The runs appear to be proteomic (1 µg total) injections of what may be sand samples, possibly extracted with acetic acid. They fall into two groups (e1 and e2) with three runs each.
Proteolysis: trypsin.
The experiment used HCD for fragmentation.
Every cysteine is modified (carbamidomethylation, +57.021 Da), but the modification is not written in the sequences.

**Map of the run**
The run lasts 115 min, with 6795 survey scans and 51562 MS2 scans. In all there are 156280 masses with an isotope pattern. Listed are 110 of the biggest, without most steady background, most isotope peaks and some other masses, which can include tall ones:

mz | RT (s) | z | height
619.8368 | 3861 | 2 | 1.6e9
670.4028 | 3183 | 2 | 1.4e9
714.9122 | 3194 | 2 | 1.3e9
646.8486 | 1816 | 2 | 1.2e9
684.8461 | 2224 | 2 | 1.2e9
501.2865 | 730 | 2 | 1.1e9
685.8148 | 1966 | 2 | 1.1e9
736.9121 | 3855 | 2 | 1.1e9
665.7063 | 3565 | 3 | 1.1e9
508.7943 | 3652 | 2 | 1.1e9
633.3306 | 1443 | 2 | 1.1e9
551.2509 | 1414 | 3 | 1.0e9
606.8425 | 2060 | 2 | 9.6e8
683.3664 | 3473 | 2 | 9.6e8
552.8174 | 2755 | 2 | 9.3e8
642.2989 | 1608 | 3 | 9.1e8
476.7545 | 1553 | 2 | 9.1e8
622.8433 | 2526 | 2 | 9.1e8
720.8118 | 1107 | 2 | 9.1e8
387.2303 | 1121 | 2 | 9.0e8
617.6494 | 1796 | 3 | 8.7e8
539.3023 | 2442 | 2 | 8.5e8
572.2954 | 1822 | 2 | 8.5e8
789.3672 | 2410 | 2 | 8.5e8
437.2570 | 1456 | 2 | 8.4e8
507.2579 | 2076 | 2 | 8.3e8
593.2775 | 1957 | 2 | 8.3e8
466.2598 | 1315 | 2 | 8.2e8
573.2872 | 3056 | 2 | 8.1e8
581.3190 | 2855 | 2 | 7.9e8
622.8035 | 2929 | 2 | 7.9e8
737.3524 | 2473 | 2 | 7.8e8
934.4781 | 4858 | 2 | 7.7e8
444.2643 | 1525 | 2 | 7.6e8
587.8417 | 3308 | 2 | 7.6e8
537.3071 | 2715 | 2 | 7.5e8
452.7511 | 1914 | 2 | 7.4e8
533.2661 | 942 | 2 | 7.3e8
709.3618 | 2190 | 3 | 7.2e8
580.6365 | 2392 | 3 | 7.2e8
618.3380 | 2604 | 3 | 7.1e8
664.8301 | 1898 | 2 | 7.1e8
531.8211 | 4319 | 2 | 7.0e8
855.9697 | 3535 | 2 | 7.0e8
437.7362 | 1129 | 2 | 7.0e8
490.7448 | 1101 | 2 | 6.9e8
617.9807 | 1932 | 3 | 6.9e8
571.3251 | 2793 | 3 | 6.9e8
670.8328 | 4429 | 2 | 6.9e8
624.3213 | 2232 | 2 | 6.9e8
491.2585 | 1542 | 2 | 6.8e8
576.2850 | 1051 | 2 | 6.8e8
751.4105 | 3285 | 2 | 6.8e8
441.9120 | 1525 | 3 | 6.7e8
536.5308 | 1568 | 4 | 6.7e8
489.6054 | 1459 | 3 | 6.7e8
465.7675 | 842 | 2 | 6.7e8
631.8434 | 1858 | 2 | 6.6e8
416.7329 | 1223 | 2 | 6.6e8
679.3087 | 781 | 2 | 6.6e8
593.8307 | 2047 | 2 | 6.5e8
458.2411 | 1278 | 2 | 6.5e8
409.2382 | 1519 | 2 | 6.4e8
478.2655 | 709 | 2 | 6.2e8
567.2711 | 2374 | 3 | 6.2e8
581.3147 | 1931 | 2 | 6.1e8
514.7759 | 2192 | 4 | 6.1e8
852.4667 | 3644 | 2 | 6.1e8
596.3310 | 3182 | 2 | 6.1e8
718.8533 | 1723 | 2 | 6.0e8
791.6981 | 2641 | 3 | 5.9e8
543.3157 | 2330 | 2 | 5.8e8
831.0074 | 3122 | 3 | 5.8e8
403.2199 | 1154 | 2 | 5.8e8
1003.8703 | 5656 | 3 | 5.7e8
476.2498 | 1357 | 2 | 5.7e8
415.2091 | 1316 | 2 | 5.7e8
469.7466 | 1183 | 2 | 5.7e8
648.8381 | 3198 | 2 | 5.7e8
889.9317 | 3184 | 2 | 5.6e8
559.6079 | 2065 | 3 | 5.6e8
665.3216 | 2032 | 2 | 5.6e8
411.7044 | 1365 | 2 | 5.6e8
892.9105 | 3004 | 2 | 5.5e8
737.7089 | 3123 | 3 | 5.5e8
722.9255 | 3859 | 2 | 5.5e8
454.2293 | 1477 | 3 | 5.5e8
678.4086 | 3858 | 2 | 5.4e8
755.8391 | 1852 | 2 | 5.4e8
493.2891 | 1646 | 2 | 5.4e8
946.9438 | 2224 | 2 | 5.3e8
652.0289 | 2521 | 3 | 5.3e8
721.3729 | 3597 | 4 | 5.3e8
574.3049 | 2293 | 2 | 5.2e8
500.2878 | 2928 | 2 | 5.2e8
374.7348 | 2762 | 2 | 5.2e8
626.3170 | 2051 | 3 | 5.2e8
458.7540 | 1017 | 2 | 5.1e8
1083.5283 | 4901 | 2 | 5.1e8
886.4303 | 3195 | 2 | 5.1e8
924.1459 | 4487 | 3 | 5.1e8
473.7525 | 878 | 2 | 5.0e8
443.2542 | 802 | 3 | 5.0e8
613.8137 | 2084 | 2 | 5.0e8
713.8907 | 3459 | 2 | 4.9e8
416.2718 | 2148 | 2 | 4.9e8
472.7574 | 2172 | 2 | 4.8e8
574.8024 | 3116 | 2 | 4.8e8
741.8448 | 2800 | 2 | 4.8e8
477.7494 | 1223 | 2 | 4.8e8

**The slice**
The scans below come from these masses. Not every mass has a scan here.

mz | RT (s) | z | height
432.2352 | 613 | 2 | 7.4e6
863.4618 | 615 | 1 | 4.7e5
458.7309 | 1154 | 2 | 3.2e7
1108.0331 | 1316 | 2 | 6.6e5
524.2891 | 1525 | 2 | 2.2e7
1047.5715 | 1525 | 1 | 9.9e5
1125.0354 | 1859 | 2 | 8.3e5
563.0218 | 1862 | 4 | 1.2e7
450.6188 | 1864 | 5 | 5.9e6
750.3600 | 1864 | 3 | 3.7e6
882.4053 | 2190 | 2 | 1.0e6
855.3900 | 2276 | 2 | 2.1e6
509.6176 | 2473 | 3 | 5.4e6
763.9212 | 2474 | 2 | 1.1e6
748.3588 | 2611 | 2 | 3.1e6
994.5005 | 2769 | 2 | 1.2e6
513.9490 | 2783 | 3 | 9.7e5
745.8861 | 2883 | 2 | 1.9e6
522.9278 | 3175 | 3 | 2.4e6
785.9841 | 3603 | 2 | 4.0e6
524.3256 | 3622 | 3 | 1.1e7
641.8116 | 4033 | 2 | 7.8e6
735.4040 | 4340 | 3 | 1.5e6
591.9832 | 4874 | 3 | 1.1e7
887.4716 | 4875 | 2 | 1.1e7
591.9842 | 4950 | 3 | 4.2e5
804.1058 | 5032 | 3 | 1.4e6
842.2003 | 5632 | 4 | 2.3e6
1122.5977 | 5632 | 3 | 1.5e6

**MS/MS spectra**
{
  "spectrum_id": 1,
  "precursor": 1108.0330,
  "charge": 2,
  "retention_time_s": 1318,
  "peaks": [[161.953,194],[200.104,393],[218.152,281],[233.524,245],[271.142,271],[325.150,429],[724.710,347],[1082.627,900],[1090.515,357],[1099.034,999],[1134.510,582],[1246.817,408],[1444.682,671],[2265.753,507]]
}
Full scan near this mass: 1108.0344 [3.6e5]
Best candidate: QAAAAVEEPKDETAAAEGAGEAK at M+1, about even, 60%
Ion assignments: b(2) 200.104, y(2) 218.152, b(3) 271.142, b(4)-NH3 325.150, p-NH3++ 1099.034, y(15) 1444.682

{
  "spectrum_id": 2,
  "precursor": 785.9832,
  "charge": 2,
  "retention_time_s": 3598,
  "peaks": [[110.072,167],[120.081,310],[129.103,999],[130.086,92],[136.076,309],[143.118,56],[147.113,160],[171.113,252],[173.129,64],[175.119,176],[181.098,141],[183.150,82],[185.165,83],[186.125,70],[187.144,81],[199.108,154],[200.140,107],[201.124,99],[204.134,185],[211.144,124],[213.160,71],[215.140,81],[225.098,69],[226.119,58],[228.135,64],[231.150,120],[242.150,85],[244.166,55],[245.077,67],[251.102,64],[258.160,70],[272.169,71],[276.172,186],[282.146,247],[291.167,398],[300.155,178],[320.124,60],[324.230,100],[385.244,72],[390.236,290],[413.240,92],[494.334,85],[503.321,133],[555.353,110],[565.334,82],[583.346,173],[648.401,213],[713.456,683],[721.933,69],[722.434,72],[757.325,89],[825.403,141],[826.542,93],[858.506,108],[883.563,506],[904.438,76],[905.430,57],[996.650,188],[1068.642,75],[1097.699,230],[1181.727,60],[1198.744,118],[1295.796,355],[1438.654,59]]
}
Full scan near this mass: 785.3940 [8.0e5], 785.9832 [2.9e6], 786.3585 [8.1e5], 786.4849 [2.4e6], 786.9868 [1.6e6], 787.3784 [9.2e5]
Best candidate: KFPTTLGLPLIVSGK, almost certain, 99%
Ion assignments: F immonium 120.081, y(1)-H2O 129.103, y(1)-NH3 130.086, LG-CO internal 143.118, y(1) 147.113, LG internal 171.113, PT-H2O internal 181.098, LP-CO internal 183.150, IV-CO internal 185.165, y(2)-H2O 186.125, TL-CO internal 187.144, PT internal 199.108, y(2) 204.134, LP internal 211.144, IV internal 213.160, TL internal 215.140, b(2)-H2O 258.160, b(2) 276.172, PTT-H2O internal 282.146, y(3) 291.167, PTT internal 300.155, LPL internal 324.230, TLGL internal 385.244, y(4) 390.236, PTTL internal 413.240, y(5) 503.321, PTTLGL internal 583.346, y(13)++ 648.401, y(7) 713.456, y(14)++ 721.933, y(14)++ iso1 722.434, y(8) 826.542, b(8) 858.506, y(9) 883.563, y(10) 996.650, b(10) 1068.642, y(11) 1097.699, b(11) 1181.727, y(12) 1198.744, y(13) 1295.796

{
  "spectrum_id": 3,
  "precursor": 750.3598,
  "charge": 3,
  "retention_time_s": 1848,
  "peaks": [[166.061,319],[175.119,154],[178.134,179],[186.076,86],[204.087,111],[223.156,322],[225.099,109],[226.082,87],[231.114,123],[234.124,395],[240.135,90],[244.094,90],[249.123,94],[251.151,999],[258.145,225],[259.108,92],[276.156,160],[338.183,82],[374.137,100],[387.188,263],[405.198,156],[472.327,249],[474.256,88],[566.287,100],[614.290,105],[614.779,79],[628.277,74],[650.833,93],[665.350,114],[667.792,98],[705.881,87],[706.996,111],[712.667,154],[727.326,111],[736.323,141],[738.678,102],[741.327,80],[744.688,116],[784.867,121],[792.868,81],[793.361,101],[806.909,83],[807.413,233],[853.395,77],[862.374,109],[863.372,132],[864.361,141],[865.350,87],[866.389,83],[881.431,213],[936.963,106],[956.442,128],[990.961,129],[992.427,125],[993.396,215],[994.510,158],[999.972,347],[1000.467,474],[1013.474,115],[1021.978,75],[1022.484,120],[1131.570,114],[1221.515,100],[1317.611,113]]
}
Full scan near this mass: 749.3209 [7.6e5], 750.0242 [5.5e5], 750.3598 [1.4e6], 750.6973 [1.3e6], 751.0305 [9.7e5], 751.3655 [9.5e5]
Best candidate: LHSTAGNHNDAHLTDFIEEK, almost certain, 99%
Ion assignments: a(2) 223.156, HS internal 225.099, b(2) 251.151, y(2)-H2O 258.145, y(2) 276.156, b(3) 338.183, y(3)-H2O 387.188, y(3) 405.198, y(9)++ 566.287, b(12)++ 628.277, y(5) 665.350, y(19)+++ 712.667, p-NH3+++ 744.688, y(13)++ 784.867, b(15)++ 792.868, b(16)++ 866.389, y(7) 881.431, y(17)++ 956.442, y(18)-H2O++ 990.961, y(8) 994.510, y(18)++ 999.972, y(18)++ iso1 1000.467, y(9) 1131.570, y(11) 1317.611

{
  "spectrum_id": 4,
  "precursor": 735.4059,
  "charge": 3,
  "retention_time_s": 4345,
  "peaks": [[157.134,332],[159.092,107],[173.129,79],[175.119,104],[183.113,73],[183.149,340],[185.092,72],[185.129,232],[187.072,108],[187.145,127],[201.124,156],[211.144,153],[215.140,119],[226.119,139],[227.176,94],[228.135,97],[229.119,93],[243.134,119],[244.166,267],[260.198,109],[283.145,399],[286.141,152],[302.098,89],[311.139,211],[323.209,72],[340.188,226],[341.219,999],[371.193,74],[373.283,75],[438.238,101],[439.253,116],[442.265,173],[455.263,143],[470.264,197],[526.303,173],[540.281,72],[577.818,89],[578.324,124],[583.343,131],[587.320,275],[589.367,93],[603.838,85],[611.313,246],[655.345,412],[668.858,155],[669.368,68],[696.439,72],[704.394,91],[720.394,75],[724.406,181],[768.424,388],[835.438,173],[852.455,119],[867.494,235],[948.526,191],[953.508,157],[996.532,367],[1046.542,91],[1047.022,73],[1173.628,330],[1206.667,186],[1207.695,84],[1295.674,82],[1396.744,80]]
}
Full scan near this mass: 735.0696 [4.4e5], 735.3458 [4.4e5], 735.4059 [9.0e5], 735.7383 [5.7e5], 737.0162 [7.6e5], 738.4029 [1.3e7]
Best candidate: ALEGVLLDGEPIEVLEANPPK at M+1, almost certain, 99%
Ion assignments: a(2) 157.134, PI-CO internal 183.149, b(2) 185.129, EG internal 187.072, LD-CO internal 201.124, PI internal 211.144, LE-CO internal 215.140, LL internal 227.176, y(4)++ 228.135, LD internal 229.119, LE internal 243.134, y(2) 244.166, EGV internal 286.141, DGE internal 302.098, y(3)-H2O 323.209, EPI internal 340.188, y(3) 341.219, b(4) 371.193, y(4)-NH3 438.238, PIEV internal 439.253, a(5) 442.265, y(4) 455.263, b(5) 470.264, y(5) 526.303, b(6) 583.343, y(11)++ 603.838, y(6) 655.345, b(7) 696.439, y(7) 768.424, y(8) 867.494, y(9) 996.532, y(11) 1206.667

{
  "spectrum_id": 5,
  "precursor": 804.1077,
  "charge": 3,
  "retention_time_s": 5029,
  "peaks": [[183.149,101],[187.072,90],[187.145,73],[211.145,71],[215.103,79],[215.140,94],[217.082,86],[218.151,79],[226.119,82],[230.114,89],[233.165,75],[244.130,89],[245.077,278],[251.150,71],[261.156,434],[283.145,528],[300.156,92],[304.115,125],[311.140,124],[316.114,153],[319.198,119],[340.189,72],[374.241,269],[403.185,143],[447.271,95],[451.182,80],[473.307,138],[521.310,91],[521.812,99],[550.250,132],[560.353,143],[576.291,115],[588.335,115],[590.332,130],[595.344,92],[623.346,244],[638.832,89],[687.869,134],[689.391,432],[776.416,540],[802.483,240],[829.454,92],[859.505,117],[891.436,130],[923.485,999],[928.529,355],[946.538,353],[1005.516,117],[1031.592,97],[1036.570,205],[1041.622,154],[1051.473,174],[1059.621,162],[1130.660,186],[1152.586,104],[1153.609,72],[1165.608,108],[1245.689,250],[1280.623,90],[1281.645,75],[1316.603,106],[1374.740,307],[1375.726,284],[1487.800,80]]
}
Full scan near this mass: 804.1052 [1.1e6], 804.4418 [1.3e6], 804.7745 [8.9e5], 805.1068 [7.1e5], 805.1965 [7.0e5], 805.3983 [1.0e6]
Best candidate: VPIHLELGSLADEIFSTDVINK, highly likely, 90%
Ion assignments: PI-CO internal 183.149, AD internal 187.072, PI internal 211.145, DV internal 215.103, TD internal 217.082, y(2)-NH3 244.130, DE internal 245.077, IH internal 251.150, y(2) 261.156, ELG internal 300.156, STD internal 304.115, ADE internal 316.114, y(3) 374.241, STDV internal 403.185, b(4) 447.271, FSTD internal 451.182, y(4) 473.307, b(10)-H2O++ 521.310, b(10)-H2O++ iso1 521.812, b(5) 560.353, y(5) 588.335, PIHLE internal 590.332, b(12)++ 623.346, b(13)++ 687.869, b(6) 689.391, y(7) 776.416, b(7) 802.483, b(8) 859.505, y(8) 923.485, b(9)-H2O 928.529, b(9) 946.538, y(9) 1036.570, b(10)-H2O 1041.622, b(10) 1059.621, b(11) 1130.660, y(10) 1165.608, b(12) 1245.689, b(13) 1374.740, b(14) 1487.800

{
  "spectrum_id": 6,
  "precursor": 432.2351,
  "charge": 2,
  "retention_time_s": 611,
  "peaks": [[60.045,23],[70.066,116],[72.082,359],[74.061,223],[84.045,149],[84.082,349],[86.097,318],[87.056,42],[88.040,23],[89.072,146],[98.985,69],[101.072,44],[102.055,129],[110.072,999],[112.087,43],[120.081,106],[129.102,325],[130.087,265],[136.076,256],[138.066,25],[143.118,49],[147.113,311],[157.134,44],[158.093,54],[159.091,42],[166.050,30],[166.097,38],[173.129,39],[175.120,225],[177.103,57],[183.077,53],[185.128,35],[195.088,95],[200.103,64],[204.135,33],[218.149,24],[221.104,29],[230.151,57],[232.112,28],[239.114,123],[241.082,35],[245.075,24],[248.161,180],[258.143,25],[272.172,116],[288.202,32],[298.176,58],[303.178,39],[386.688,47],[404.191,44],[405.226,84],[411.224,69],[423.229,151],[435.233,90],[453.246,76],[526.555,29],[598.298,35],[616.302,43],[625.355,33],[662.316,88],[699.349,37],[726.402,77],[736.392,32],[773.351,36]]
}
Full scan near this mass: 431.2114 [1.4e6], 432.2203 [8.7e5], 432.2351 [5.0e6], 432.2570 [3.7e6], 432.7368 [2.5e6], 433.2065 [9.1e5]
Best candidate: HTTIYTK, almost certain, 98%
Ion assignments: T immonium 74.061, K-NH3 immonium 84.082, L/I immonium 86.097, H immonium 110.072, y(1)-H2O 129.102, y(1)-NH3 130.087, Y immonium 136.076, y(1) 147.113, b(2)-H2O 221.104, y(2)-H2O 230.151, b(2) 239.114, y(2) 248.161, y(3) 411.224, p-H2O++ 423.229, b(4)-H2O 435.233, b(4) 453.246, b(5)-H2O 598.298, y(5) 625.355, b(6)-H2O 699.349, y(6) 726.402

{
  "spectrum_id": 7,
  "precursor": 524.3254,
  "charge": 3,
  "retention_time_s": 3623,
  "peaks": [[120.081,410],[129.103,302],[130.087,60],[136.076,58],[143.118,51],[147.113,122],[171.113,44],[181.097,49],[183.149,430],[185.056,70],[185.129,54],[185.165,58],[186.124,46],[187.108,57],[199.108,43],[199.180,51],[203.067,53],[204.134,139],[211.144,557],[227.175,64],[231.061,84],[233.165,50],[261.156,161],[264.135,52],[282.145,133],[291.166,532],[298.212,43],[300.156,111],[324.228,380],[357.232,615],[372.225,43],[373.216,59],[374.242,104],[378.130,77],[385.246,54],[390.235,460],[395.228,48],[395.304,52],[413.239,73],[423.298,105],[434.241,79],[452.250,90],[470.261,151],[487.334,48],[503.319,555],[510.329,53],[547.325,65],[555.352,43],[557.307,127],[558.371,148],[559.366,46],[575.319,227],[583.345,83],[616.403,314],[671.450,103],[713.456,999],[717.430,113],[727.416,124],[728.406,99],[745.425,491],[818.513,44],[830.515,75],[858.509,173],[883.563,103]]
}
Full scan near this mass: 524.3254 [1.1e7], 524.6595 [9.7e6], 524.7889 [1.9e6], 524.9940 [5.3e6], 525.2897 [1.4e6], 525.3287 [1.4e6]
Same neutral mass as scan 2, at another charge and at about the same time. Recurring here: scan 2's b(8), y(1), y(2), y(3), y(4), y(5), y(7) and y(9).
Best candidate: KFPTTLGLPLIVSGK, almost certain, 99%
Ion assignments: F immonium 120.081, y(1)-H2O 129.103, y(1)-NH3 130.087, LG-CO internal 143.118, y(1) 147.113, LG internal 171.113, PT-H2O internal 181.097, LP-CO internal 183.149, y(2)-H2O 186.124, y(2)-NH3 187.108, PT internal 199.108, LI-CO internal 199.180, y(2) 204.134, LP internal 211.144, LI internal 227.175, PTT-H2O internal 282.145, y(3) 291.166, PTT internal 300.156, LPL internal 324.228, y(7)++ 357.232, y(4)-H2O 372.225, TLGL internal 385.246, y(4) 390.235, PTTL internal 413.239, PLIV internal 423.298, PTTLG internal 470.261, y(5) 503.319, PLIVS internal 510.329, a(5) 547.325, b(5)-H2O 557.307, b(5) 575.319, PTTLGL internal 583.345, y(6) 616.403, y(7) 713.456, a(7) 717.430, b(7)-H2O 727.416, b(7)-NH3 728.406, b(7) 745.425, a(8) 830.515, b(8) 858.509, y(9) 883.563

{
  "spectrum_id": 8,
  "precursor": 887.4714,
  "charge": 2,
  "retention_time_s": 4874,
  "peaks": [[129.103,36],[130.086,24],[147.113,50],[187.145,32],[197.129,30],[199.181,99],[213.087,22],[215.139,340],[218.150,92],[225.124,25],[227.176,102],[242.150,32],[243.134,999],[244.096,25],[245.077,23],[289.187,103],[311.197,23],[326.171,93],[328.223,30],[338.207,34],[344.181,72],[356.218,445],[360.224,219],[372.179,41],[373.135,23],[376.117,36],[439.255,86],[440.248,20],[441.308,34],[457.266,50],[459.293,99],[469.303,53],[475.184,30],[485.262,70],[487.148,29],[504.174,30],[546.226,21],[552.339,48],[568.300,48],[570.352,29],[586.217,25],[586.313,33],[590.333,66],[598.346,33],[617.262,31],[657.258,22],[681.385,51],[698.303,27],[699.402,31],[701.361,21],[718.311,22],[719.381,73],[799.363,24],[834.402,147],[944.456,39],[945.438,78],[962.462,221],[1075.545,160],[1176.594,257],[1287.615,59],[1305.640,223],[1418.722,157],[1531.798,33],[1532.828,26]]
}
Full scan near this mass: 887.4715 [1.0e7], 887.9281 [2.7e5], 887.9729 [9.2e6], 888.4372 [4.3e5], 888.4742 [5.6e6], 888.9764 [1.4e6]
Best candidate: LEILETLQDEMVAAAK, almost certain, 99%
Ion assignments: y(1)-H2O 129.103, y(1)-NH3 130.086, y(1) 147.113, IL-CO internal 199.181, a(2) 215.139, y(2) 218.150, b(2)-H2O 225.124, IL internal 227.176, LQ internal 242.150, b(2) 243.134, DE internal 245.077, y(3) 289.187, LET-H2O internal 326.171, a(3) 328.223, b(3)-H2O 338.207, LET internal 344.181, b(3) 356.218, y(4) 360.224, QDE internal 373.135, DEM internal 376.117, a(4) 441.308, ILET internal 457.266, y(5) 459.293, b(4) 469.303, DEMV internal 475.184, EILE internal 485.262, QDEM internal 504.174, a(5) 570.352, y(6) 590.333, b(5) 598.346, b(6)-H2O 681.385, y(7)-H2O 701.361, y(7) 719.381, y(8) 834.402, y(9)-H2O 944.456, y(9)-NH3 945.438, y(9) 962.462, y(10) 1075.545, y(11) 1176.594, y(12)-H2O 1287.615, y(12) 1305.640, y(13) 1418.722, y(14) 1531.798

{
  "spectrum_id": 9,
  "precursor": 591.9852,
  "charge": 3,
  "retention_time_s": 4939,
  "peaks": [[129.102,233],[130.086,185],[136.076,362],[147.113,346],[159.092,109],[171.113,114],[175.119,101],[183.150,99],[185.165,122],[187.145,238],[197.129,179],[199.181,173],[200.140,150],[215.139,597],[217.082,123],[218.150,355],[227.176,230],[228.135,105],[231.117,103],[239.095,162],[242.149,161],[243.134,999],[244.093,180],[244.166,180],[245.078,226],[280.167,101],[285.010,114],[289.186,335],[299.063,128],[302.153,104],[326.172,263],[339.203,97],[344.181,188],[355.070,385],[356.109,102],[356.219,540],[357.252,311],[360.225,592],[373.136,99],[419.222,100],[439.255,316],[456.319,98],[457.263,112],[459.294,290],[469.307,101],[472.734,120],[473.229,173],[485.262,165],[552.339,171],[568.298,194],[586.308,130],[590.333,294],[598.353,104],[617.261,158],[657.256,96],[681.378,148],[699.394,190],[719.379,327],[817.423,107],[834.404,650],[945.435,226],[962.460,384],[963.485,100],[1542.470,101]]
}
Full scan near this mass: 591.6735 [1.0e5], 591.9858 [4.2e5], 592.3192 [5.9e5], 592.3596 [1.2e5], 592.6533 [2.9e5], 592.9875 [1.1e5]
The same neutral mass as scan 8, in a different charge state. Recurring here: that scan's y(2), y(3), y(4), y(5), y(6), y(7), y(8) and y(9).
Best candidate: LEILETLQDEMVAAAK, almost certain, 99%
Ion assignments: y(1)-H2O 129.102, y(1)-NH3 130.086, y(1) 147.113, VA internal 171.113, IL-CO internal 199.181, y(2)-H2O 200.140, a(2) 215.139, DE-CO internal 217.082, y(2) 218.150, IL internal 227.176, MV internal 231.117, LQ internal 242.149, b(2) 243.134, QD internal 244.093, DE internal 245.078, y(3) 289.186, MVA internal 302.153, LET-H2O internal 326.172, LET internal 344.181, b(3) 356.219, y(4) 360.225, QDE internal 373.136, ILET internal 457.263, y(5) 459.294, b(4) 469.307, y(9)-H2O++ 472.734, EILE internal 485.262, p-NH3+++ 586.308, y(6) 590.333, b(6)-H2O 681.378, b(6) 699.394, y(7) 719.379, y(8) 834.404, y(9)-NH3 945.435, y(9) 962.460

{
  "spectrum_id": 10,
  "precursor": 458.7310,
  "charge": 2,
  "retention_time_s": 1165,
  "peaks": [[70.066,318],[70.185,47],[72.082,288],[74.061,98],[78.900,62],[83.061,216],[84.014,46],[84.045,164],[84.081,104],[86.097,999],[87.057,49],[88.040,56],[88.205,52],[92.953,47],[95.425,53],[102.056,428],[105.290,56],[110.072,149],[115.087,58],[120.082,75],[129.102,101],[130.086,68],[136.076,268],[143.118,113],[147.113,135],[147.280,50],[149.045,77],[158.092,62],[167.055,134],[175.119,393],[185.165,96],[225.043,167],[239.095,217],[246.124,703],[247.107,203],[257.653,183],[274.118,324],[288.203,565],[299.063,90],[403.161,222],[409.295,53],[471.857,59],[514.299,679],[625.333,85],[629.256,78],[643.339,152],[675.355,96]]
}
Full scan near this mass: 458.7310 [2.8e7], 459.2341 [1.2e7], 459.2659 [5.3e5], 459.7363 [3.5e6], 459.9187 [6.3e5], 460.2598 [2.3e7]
Best candidate: LCEEPIR, about even, 55%; alternatively LCEPEIR, less likely, 20%
The peaks leave doubt about the order of one residue pair.
Ion assignments (first sequence): P immonium 70.066, E-H2O immonium 84.045, L/I immonium 86.097, E immonium 102.056, y(1)-NH3 158.092, y(1) 175.119, a(2) 246.124, y(4)++ 257.653, b(2) 274.118, y(2) 288.203, b(3) 403.161, y(4) 514.299, y(5)-H2O 625.333, b(5) 629.256, y(5) 643.339

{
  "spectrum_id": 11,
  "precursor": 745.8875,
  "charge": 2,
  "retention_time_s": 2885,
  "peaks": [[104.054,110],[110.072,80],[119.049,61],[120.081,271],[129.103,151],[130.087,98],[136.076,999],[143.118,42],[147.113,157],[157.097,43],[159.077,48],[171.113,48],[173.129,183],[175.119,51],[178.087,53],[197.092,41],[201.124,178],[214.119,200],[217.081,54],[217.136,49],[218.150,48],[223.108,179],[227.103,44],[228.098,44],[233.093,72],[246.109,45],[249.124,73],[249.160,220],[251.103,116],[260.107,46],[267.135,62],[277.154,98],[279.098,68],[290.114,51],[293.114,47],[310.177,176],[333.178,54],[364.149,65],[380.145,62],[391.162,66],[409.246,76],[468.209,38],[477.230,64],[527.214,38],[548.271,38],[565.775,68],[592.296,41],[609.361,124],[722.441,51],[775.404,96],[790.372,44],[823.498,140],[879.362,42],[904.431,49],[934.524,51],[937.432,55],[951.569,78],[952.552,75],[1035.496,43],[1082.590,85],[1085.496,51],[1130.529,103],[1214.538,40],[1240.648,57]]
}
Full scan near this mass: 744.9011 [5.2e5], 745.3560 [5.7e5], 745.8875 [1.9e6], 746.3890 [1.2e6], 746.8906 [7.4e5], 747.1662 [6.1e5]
Best candidate: YSGTMQTISLVYK, almost certain, 99%
Ion assignments: M immonium 104.054, y(1)-H2O 129.103, y(1)-NH3 130.087, Y immonium 136.076, y(1) 147.113, GT internal 159.077, IS-CO internal 173.129, IS internal 201.124, a(2) 223.108, SGT-H2O internal 228.098, b(2)-H2O 233.093, SGT internal 246.109, b(2) 251.103, MQ internal 260.107, b(3)-H2O 290.114, y(2) 310.177, b(4)-H2O 391.162, y(3) 409.246, y(5) 609.361, y(6) 722.441, y(7) 823.498, y(8)-NH3 934.524, y(9) 1082.590, y(11) 1240.648

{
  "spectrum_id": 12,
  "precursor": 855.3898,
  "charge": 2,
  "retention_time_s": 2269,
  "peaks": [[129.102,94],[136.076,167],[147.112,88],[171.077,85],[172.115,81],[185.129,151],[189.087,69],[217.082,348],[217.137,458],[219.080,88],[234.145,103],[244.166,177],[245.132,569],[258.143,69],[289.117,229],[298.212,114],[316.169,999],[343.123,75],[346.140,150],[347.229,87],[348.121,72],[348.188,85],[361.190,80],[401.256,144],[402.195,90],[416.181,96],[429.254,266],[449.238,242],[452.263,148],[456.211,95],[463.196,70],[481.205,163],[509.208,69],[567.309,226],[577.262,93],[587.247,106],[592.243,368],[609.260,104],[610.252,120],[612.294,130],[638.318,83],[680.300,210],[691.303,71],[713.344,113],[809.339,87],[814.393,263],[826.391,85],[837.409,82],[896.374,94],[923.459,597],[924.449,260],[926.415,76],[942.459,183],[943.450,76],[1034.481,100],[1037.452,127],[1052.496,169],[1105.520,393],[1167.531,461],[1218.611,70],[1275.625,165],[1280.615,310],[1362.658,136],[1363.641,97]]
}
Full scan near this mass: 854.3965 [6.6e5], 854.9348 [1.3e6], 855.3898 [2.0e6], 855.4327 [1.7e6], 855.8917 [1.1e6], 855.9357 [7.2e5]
Best candidate: TDMSGLYQTTYTNSK, almost certain, 99%
Ion assignments: y(1)-H2O 129.102, Y immonium 136.076, y(1) 147.112, a(2) 189.087, b(2) 217.082, y(2) 234.145, SGL internal 258.143, b(3) 348.121, y(3) 348.188, y(4) 449.238, b(6)-H2O 587.247, y(5) 612.294, y(11)++ 638.318, y(6) 713.344, y(7) 814.393, b(8) 896.374, y(8)-H2O 924.449, y(8) 942.459, y(9) 1105.520, y(10) 1218.611, y(11) 1275.625, y(12) 1362.658
Probably mixed in: MLALIDEPSTGEHAPK (2+), giving y(2) 244.166, b(2) 245.132, b(3) 316.169, b(4) 429.254, y(4) 452.263, y(9) 923.459, y(10) 1052.496, y(11) 1167.531, y(12) 1280.615

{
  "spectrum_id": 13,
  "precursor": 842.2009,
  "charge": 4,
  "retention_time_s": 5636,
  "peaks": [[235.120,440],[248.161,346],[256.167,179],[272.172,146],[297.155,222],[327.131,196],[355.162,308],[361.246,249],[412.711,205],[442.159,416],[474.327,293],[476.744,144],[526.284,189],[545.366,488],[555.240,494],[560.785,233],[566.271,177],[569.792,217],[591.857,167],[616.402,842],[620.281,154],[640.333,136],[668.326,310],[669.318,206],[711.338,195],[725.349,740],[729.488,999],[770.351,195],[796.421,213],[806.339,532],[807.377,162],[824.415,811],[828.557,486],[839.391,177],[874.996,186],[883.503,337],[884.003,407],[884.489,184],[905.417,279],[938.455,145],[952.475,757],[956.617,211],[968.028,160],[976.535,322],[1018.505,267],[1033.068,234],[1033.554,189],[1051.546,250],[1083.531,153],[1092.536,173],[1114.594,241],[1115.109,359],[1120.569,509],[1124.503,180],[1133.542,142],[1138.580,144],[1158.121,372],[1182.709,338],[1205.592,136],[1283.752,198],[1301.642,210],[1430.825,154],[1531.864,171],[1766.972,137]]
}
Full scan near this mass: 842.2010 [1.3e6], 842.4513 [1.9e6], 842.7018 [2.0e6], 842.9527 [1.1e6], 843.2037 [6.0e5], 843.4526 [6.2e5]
Best candidate: LPNDDIGVQVSYLGEPHTFTPEQVLAALLTK, highly likely, 95%
Ion assignments: PH internal 235.120, y(2) 248.161, LAA internal 256.167, PND internal 327.131, PEQ internal 355.162, y(3) 361.246, PNDD internal 442.159, y(4) 474.327, y(5) 545.366, b(5) 555.240, y(11)++ 591.857, y(6) 616.402, a(6) 640.333, b(6) 668.326, b(7) 725.349, y(7) 729.488, a(8) 796.421, b(8) 824.415, y(8) 828.557, y(16)-NH3++ 874.996, y(16)++ 883.503, y(16)++ iso1 884.003, b(9) 952.475, y(9) 956.617, y(18)-NH3++ 968.028, y(18)++ 976.535, y(19)++ 1033.068, b(10) 1051.546, b(20)-H2O++ 1083.531, b(20)++ 1092.536, y(20)++ 1114.594, b(11)-H2O 1120.569, b(11) 1138.580, y(21)++ 1158.121, y(11) 1182.709, b(22)++ 1205.592, y(12) 1283.752, b(12) 1301.642, y(13) 1430.825, y(14) 1531.864

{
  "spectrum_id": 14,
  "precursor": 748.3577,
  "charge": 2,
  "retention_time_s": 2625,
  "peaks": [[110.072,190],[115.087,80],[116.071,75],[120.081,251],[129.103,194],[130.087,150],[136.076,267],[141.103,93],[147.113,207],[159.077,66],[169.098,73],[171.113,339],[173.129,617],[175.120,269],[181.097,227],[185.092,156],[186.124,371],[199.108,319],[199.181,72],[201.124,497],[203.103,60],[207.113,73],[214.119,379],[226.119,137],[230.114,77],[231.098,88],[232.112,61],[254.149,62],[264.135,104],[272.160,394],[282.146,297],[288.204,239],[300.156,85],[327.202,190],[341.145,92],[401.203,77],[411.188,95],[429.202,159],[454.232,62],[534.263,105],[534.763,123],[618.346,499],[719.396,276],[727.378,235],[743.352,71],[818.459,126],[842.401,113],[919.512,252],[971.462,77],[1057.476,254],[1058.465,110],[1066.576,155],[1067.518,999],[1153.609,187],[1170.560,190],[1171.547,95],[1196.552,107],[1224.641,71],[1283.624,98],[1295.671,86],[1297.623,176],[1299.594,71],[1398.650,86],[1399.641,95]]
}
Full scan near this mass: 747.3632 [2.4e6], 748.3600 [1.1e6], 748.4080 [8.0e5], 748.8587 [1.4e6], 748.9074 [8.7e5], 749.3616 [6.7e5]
Best candidate: PTTEPQDFYELR, almost certain, 99%
Ion assignments: F immonium 120.081, Y immonium 136.076, a(2) 171.113, y(1) 175.120, b(2)-H2O 181.097, TT-H2O internal 185.092, b(2) 199.108, TT internal 203.103, PQ internal 226.119, TE internal 231.098, a(3) 272.160, b(3)-H2O 282.146, y(2) 288.204, b(3) 300.156, PQD internal 341.145, a(4) 401.203, b(4)-H2O 411.188, b(4) 429.202, y(8)++ 534.263, y(8)++ iso1 534.763, y(5) 727.378, y(6) 842.401, y(8) 1067.518, y(9) 1196.552, y(10) 1297.623, y(11) 1398.650

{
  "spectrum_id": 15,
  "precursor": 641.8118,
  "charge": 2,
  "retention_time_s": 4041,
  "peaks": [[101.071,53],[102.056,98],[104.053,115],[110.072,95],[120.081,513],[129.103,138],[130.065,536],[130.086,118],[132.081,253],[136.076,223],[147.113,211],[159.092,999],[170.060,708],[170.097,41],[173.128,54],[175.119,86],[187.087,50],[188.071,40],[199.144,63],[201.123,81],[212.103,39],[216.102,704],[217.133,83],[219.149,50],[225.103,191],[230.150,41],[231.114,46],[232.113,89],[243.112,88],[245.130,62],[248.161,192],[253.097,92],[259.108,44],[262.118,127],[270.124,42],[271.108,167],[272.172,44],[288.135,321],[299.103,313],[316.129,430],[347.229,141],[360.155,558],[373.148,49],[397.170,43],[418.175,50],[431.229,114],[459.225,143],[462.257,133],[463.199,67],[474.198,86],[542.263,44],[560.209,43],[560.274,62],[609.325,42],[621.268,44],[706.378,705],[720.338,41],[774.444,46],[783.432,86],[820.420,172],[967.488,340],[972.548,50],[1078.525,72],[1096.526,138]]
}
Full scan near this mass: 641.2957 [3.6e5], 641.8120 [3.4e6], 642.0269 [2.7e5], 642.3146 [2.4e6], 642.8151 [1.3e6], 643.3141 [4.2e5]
Best candidate: WEFNPFDVTK, almost certain, 99%
Ion assignments: E immonium 102.056, F immonium 120.081, y(1)-H2O 129.103, y(1)-NH3 130.086, y(1) 147.113, W immonium 159.092, VT-CO internal 173.128, VT internal 201.123, NP internal 212.103, PF-CO internal 217.133, y(2)-H2O 230.150, PF internal 245.130, y(2) 248.161, FN internal 262.118, a(2) 288.135, b(2) 316.129, y(3) 347.229, PFD internal 360.155, PFDV internal 459.225, y(4) 462.257, b(3) 463.199, NPFD internal 474.198, b(4)-NH3 560.209, PFDVT internal 560.274, y(5) 609.325, y(6) 706.378, y(7) 820.420, y(8) 967.488, y(9)-H2O 1078.525, y(9) 1096.526

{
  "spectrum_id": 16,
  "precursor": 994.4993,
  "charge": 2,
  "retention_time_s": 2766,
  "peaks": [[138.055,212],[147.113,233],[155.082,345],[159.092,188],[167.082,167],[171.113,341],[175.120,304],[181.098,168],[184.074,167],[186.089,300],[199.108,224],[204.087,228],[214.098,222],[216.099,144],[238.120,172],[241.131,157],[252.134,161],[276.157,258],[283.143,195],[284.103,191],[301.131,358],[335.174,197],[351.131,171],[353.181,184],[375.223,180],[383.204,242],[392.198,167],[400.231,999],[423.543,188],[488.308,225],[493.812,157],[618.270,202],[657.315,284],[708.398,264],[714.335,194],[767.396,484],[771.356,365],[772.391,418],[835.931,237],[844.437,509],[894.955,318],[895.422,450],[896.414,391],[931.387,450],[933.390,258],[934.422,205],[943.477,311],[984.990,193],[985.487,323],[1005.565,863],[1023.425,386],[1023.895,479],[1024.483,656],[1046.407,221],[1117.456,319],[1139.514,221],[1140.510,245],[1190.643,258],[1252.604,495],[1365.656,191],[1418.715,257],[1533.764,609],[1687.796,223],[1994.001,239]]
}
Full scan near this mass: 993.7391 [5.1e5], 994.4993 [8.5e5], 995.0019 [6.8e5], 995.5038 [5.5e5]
Best candidate: WNPTANNGGAPVTGYIVEK, almost certain, 99%
Ion assignments: y(1) 147.113, W immonium 159.092, GGA internal 186.089, y(2) 276.157, GGAP internal 283.143, b(2)-NH3 284.103, b(2) 301.131, y(3) 375.223, y(4) 488.308, y(6) 708.398, y(17)-NH3++ 835.931, y(17)++ 844.437, p-H2O++ 985.487, y(9) 1005.565, y(12) 1190.643, y(14) 1418.715

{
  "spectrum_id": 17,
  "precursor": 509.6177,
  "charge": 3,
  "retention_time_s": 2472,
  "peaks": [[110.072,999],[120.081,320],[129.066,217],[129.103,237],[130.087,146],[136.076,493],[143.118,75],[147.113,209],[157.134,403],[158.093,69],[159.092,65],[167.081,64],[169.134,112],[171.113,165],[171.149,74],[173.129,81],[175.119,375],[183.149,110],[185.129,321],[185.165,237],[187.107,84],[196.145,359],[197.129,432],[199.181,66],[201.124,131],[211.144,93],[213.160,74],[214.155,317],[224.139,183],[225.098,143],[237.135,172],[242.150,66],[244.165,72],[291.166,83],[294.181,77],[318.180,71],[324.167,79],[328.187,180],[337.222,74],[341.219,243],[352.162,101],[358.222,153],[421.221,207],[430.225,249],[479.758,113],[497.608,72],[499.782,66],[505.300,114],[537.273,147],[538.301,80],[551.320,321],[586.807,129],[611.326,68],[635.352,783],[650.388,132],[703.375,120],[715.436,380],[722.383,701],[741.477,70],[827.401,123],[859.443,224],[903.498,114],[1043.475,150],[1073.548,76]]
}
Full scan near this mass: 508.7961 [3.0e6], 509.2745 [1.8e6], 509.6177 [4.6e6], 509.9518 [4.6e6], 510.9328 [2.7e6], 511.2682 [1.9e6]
Best candidate: QILVDVHSPSIYR, almost certain, 99%
Ion assignments: H immonium 110.072, Y immonium 136.076, y(1)-NH3 158.093, SI-CO internal 173.129, y(1) 175.119, LV-CO internal 185.165, SI internal 201.124, LV internal 213.160, a(2) 214.155, b(2)-H2O 224.139, HS internal 225.098, VH internal 237.135, b(2) 242.150, y(5)++ 318.180, VHS internal 324.167, LVD internal 328.187, b(3)-H2O 337.222, DVH internal 352.162, y(7)-H2O++ 421.221, y(7)++ 430.225, y(8)++ 479.758, y(9)++ 537.273, y(4) 538.301, b(5)-H2O 551.320, y(10)++ 586.807, y(5) 635.352, b(6)-H2O 650.388, y(6) 722.383, y(7) 859.443, y(9) 1073.548

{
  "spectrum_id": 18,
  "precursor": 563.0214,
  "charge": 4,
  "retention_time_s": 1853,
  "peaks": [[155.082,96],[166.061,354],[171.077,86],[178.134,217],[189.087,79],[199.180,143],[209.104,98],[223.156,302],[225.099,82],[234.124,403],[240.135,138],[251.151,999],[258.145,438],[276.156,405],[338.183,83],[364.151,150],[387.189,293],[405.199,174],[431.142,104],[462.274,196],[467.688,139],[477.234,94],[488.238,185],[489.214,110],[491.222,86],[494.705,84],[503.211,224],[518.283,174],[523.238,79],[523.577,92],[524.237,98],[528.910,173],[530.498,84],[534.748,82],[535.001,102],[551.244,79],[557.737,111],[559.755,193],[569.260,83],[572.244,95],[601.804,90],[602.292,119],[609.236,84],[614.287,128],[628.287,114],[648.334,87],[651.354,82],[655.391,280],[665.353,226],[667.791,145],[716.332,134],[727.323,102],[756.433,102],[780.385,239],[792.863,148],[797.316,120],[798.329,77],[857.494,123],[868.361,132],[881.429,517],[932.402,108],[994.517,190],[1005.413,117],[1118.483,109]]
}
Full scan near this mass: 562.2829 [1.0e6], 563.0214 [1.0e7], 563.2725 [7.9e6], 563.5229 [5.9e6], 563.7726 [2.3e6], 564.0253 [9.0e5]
Same neutral mass as scan 3, at another charge and at about the same time. The peaks in common include scan 3's b(3), b(12)++, b(15)++, y(2), y(3), y(5), y(7) and y(8).
Best candidate: LHSTAGNHNDAHLTDFIEEK, almost certain, 99%
Ion assignments: ST-H2O internal 171.077, ST internal 189.087, AH internal 209.104, a(2) 223.156, HS internal 225.099, b(2) 251.151, y(2)-H2O 258.145, y(2) 276.156, b(3) 338.183, TDF internal 364.151, y(3)-H2O 387.189, y(3) 405.199, LTDF internal 477.234, y(4) 518.283, y(13)+++ 523.577, b(10)++ 524.237, b(15)+++ 528.910, y(19)++++ 534.748, y(19)++++ iso1 535.001, b(11)-NH3++ 551.244, b(11)++ 559.755, y(10)++ 601.804, b(12)++ 628.287, y(5)-NH3 648.334, y(5) 665.353, y(6) 780.385, b(15)++ 792.863, y(7) 881.429, y(8) 994.517

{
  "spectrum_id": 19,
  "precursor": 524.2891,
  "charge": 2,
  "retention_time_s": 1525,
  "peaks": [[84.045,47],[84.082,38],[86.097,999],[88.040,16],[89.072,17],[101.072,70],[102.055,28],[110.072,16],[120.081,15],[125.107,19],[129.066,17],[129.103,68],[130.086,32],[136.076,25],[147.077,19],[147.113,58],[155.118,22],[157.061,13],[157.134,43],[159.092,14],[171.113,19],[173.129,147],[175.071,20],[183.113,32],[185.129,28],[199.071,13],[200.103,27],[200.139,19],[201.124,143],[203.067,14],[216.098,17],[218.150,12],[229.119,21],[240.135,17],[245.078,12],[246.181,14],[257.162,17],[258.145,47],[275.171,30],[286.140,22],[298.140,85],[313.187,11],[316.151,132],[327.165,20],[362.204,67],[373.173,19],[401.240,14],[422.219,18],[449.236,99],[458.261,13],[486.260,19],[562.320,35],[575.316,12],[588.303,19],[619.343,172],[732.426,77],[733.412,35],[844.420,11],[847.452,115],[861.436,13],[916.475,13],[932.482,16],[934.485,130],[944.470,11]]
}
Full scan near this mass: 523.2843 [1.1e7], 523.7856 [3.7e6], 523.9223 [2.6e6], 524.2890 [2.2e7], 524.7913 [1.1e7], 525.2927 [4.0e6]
Best candidate: LSDLGLSSQK, almost certain, 99%
Ion assignments: Q-NH3 immonium 84.045, K-NH3 immonium 84.082, L/I immonium 86.097, D immonium 88.040, Q immonium 101.072, y(1)-H2O 129.103, y(1)-NH3 130.086, SS-CO internal 147.077, y(1) 147.113, SS-H2O internal 157.061, LG internal 171.113, a(2) 173.129, SS internal 175.071, b(2)-H2O 183.113, b(2) 201.124, SD internal 203.067, SQ internal 216.098, DL internal 229.119, y(2)-H2O 257.162, y(2)-NH3 258.145, y(2) 275.171, DLG internal 286.140, b(3)-H2O 298.140, b(3) 316.151, y(3) 362.204, SDLG internal 373.173, y(4) 449.236, a(5) 458.261, b(5) 486.260, y(5) 562.320, y(6) 619.343, y(7) 732.426, y(8) 847.452, y(9)-H2O 916.475, y(9) 934.485

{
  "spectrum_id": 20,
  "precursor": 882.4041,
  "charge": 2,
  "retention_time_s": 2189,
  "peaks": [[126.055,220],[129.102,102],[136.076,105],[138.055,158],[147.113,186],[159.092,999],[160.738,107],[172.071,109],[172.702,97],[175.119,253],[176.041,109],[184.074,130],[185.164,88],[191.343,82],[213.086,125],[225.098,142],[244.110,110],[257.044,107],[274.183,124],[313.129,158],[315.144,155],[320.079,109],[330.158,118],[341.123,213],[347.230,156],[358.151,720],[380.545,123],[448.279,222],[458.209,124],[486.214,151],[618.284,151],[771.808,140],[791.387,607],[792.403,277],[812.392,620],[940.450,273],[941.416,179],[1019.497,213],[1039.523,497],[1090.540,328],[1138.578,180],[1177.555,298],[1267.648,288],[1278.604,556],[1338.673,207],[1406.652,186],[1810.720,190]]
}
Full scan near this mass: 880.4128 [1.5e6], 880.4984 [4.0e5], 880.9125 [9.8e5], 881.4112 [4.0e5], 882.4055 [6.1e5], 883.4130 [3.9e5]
Best candidate: NGWQTSANNPDMTSLK, almost certain, 99%
Ion assignments: y(1)-H2O 129.102, y(1) 147.113, W immonium 159.092, b(2) 172.071, PD internal 213.086, GW internal 244.110, WQ internal 315.144, a(3) 330.158, b(3)-NH3 341.123, y(3) 347.230, b(3) 358.151, y(4) 448.279, b(4) 486.214, y(7) 791.387, y(9) 1019.497, y(10) 1090.540, y(11) 1177.555, y(12) 1278.604, y(13) 1406.652

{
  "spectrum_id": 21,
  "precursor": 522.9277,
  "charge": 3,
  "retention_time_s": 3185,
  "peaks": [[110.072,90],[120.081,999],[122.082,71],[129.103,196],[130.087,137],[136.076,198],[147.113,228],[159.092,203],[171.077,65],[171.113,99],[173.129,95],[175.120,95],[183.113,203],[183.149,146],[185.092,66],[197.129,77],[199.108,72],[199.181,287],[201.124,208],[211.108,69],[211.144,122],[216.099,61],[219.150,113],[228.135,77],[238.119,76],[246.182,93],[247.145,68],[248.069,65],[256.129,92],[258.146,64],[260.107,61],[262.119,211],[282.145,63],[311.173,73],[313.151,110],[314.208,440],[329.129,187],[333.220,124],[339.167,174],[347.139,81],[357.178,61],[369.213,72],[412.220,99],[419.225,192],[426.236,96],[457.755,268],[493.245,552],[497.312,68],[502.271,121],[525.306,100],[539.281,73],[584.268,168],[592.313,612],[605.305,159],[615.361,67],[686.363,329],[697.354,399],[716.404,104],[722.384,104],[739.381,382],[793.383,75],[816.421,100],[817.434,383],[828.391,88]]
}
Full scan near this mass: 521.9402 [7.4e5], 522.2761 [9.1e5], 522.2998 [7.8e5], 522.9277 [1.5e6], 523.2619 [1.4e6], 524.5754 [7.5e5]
Best candidate: LPSAGVGDMFVCSVK, almost certain, 99%
Ion assignments: F immonium 120.081, y(1)-H2O 129.103, y(1)-NH3 130.087, y(1) 147.113, a(2) 183.149, b(2) 211.144, SAG internal 216.099, AGV internal 228.135, y(4)-H2O++ 238.119, y(2) 246.182, PSA internal 256.129, PSAG internal 313.151, VCS-H2O internal 329.129, VCS internal 347.139, b(4) 369.213, PSAGV internal 412.220, b(5) 426.236, y(4) 493.245, a(6) 497.312, b(6) 525.306, y(5) 592.313, b(8) 697.354, y(6) 739.381, b(9) 828.391

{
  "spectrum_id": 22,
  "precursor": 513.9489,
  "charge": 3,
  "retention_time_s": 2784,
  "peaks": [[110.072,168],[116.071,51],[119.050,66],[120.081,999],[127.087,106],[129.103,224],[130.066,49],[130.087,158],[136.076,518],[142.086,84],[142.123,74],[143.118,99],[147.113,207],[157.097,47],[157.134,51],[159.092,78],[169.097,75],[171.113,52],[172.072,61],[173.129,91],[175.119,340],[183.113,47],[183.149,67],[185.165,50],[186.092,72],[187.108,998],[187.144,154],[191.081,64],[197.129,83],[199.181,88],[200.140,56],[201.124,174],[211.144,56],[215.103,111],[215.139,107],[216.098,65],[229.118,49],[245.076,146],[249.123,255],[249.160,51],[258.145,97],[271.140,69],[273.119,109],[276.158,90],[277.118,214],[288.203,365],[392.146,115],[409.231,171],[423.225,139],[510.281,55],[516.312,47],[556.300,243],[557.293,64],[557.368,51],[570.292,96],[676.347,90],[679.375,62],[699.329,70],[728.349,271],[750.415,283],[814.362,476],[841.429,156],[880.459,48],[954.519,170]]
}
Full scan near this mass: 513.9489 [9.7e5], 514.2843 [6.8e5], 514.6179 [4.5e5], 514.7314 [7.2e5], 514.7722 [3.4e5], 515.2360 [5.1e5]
Best candidate: ITTNGVLLGDFPHR, almost certain, 99%
Ion assignments: H immonium 110.072, F immonium 120.081, y(1) 175.119, a(2) 187.144, b(2)-H2O 197.129, b(2) 215.139, NGV internal 271.140, TNG internal 273.119, y(3) 409.231, y(4) 556.300, y(6) 728.349, y(7) 841.429, y(8) 954.519

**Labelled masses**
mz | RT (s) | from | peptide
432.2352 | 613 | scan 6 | HTTIYTK
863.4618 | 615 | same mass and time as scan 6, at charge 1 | HTTIYTK
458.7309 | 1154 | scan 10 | LCEEPIR (uncertain)
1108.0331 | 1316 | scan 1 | QAAAAVEEPKDETAAAEGAGEAK at M+1 (uncertain)
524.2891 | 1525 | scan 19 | LSDLGLSSQK
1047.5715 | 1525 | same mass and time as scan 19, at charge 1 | LSDLGLSSQK
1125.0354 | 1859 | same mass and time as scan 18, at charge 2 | LHSTAGNHNDAHLTDFIEEK
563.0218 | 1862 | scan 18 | LHSTAGNHNDAHLTDFIEEK
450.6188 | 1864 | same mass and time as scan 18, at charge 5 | LHSTAGNHNDAHLTDFIEEK
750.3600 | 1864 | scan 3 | LHSTAGNHNDAHLTDFIEEK
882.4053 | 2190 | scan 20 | NGWQTSANNPDMTSLK
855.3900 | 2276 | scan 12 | TDMSGLYQTTYTNSK
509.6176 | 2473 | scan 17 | QILVDVHSPSIYR
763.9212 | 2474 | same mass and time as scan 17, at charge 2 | QILVDVHSPSIYR
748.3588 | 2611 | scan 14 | PTTEPQDFYELR
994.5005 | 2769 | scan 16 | WNPTANNGGAPVTGYIVEK
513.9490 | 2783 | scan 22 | ITTNGVLLGDFPHR
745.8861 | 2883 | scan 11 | YSGTMQTISLVYK
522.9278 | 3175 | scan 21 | LPSAGVGDMFVCSVK
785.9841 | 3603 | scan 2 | KFPTTLGLPLIVSGK
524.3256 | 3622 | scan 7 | KFPTTLGLPLIVSGK
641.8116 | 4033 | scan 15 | WEFNPFDVTK
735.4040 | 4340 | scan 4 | ALEGVLLDGEPIEVLEANPPK at M+1
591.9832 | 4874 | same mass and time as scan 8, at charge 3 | LEILETLQDEMVAAAK
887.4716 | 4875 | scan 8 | LEILETLQDEMVAAAK
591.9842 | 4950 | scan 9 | LEILETLQDEMVAAAK
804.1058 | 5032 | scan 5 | VPIHLELGSLADEIFSTDVINK
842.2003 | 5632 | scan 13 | LPNDDIGVQVSYLGEPHTFTPEQVLAALLTK
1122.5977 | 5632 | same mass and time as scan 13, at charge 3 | LPNDDIGVQVSYLGEPHTFTPEQVLAALLTK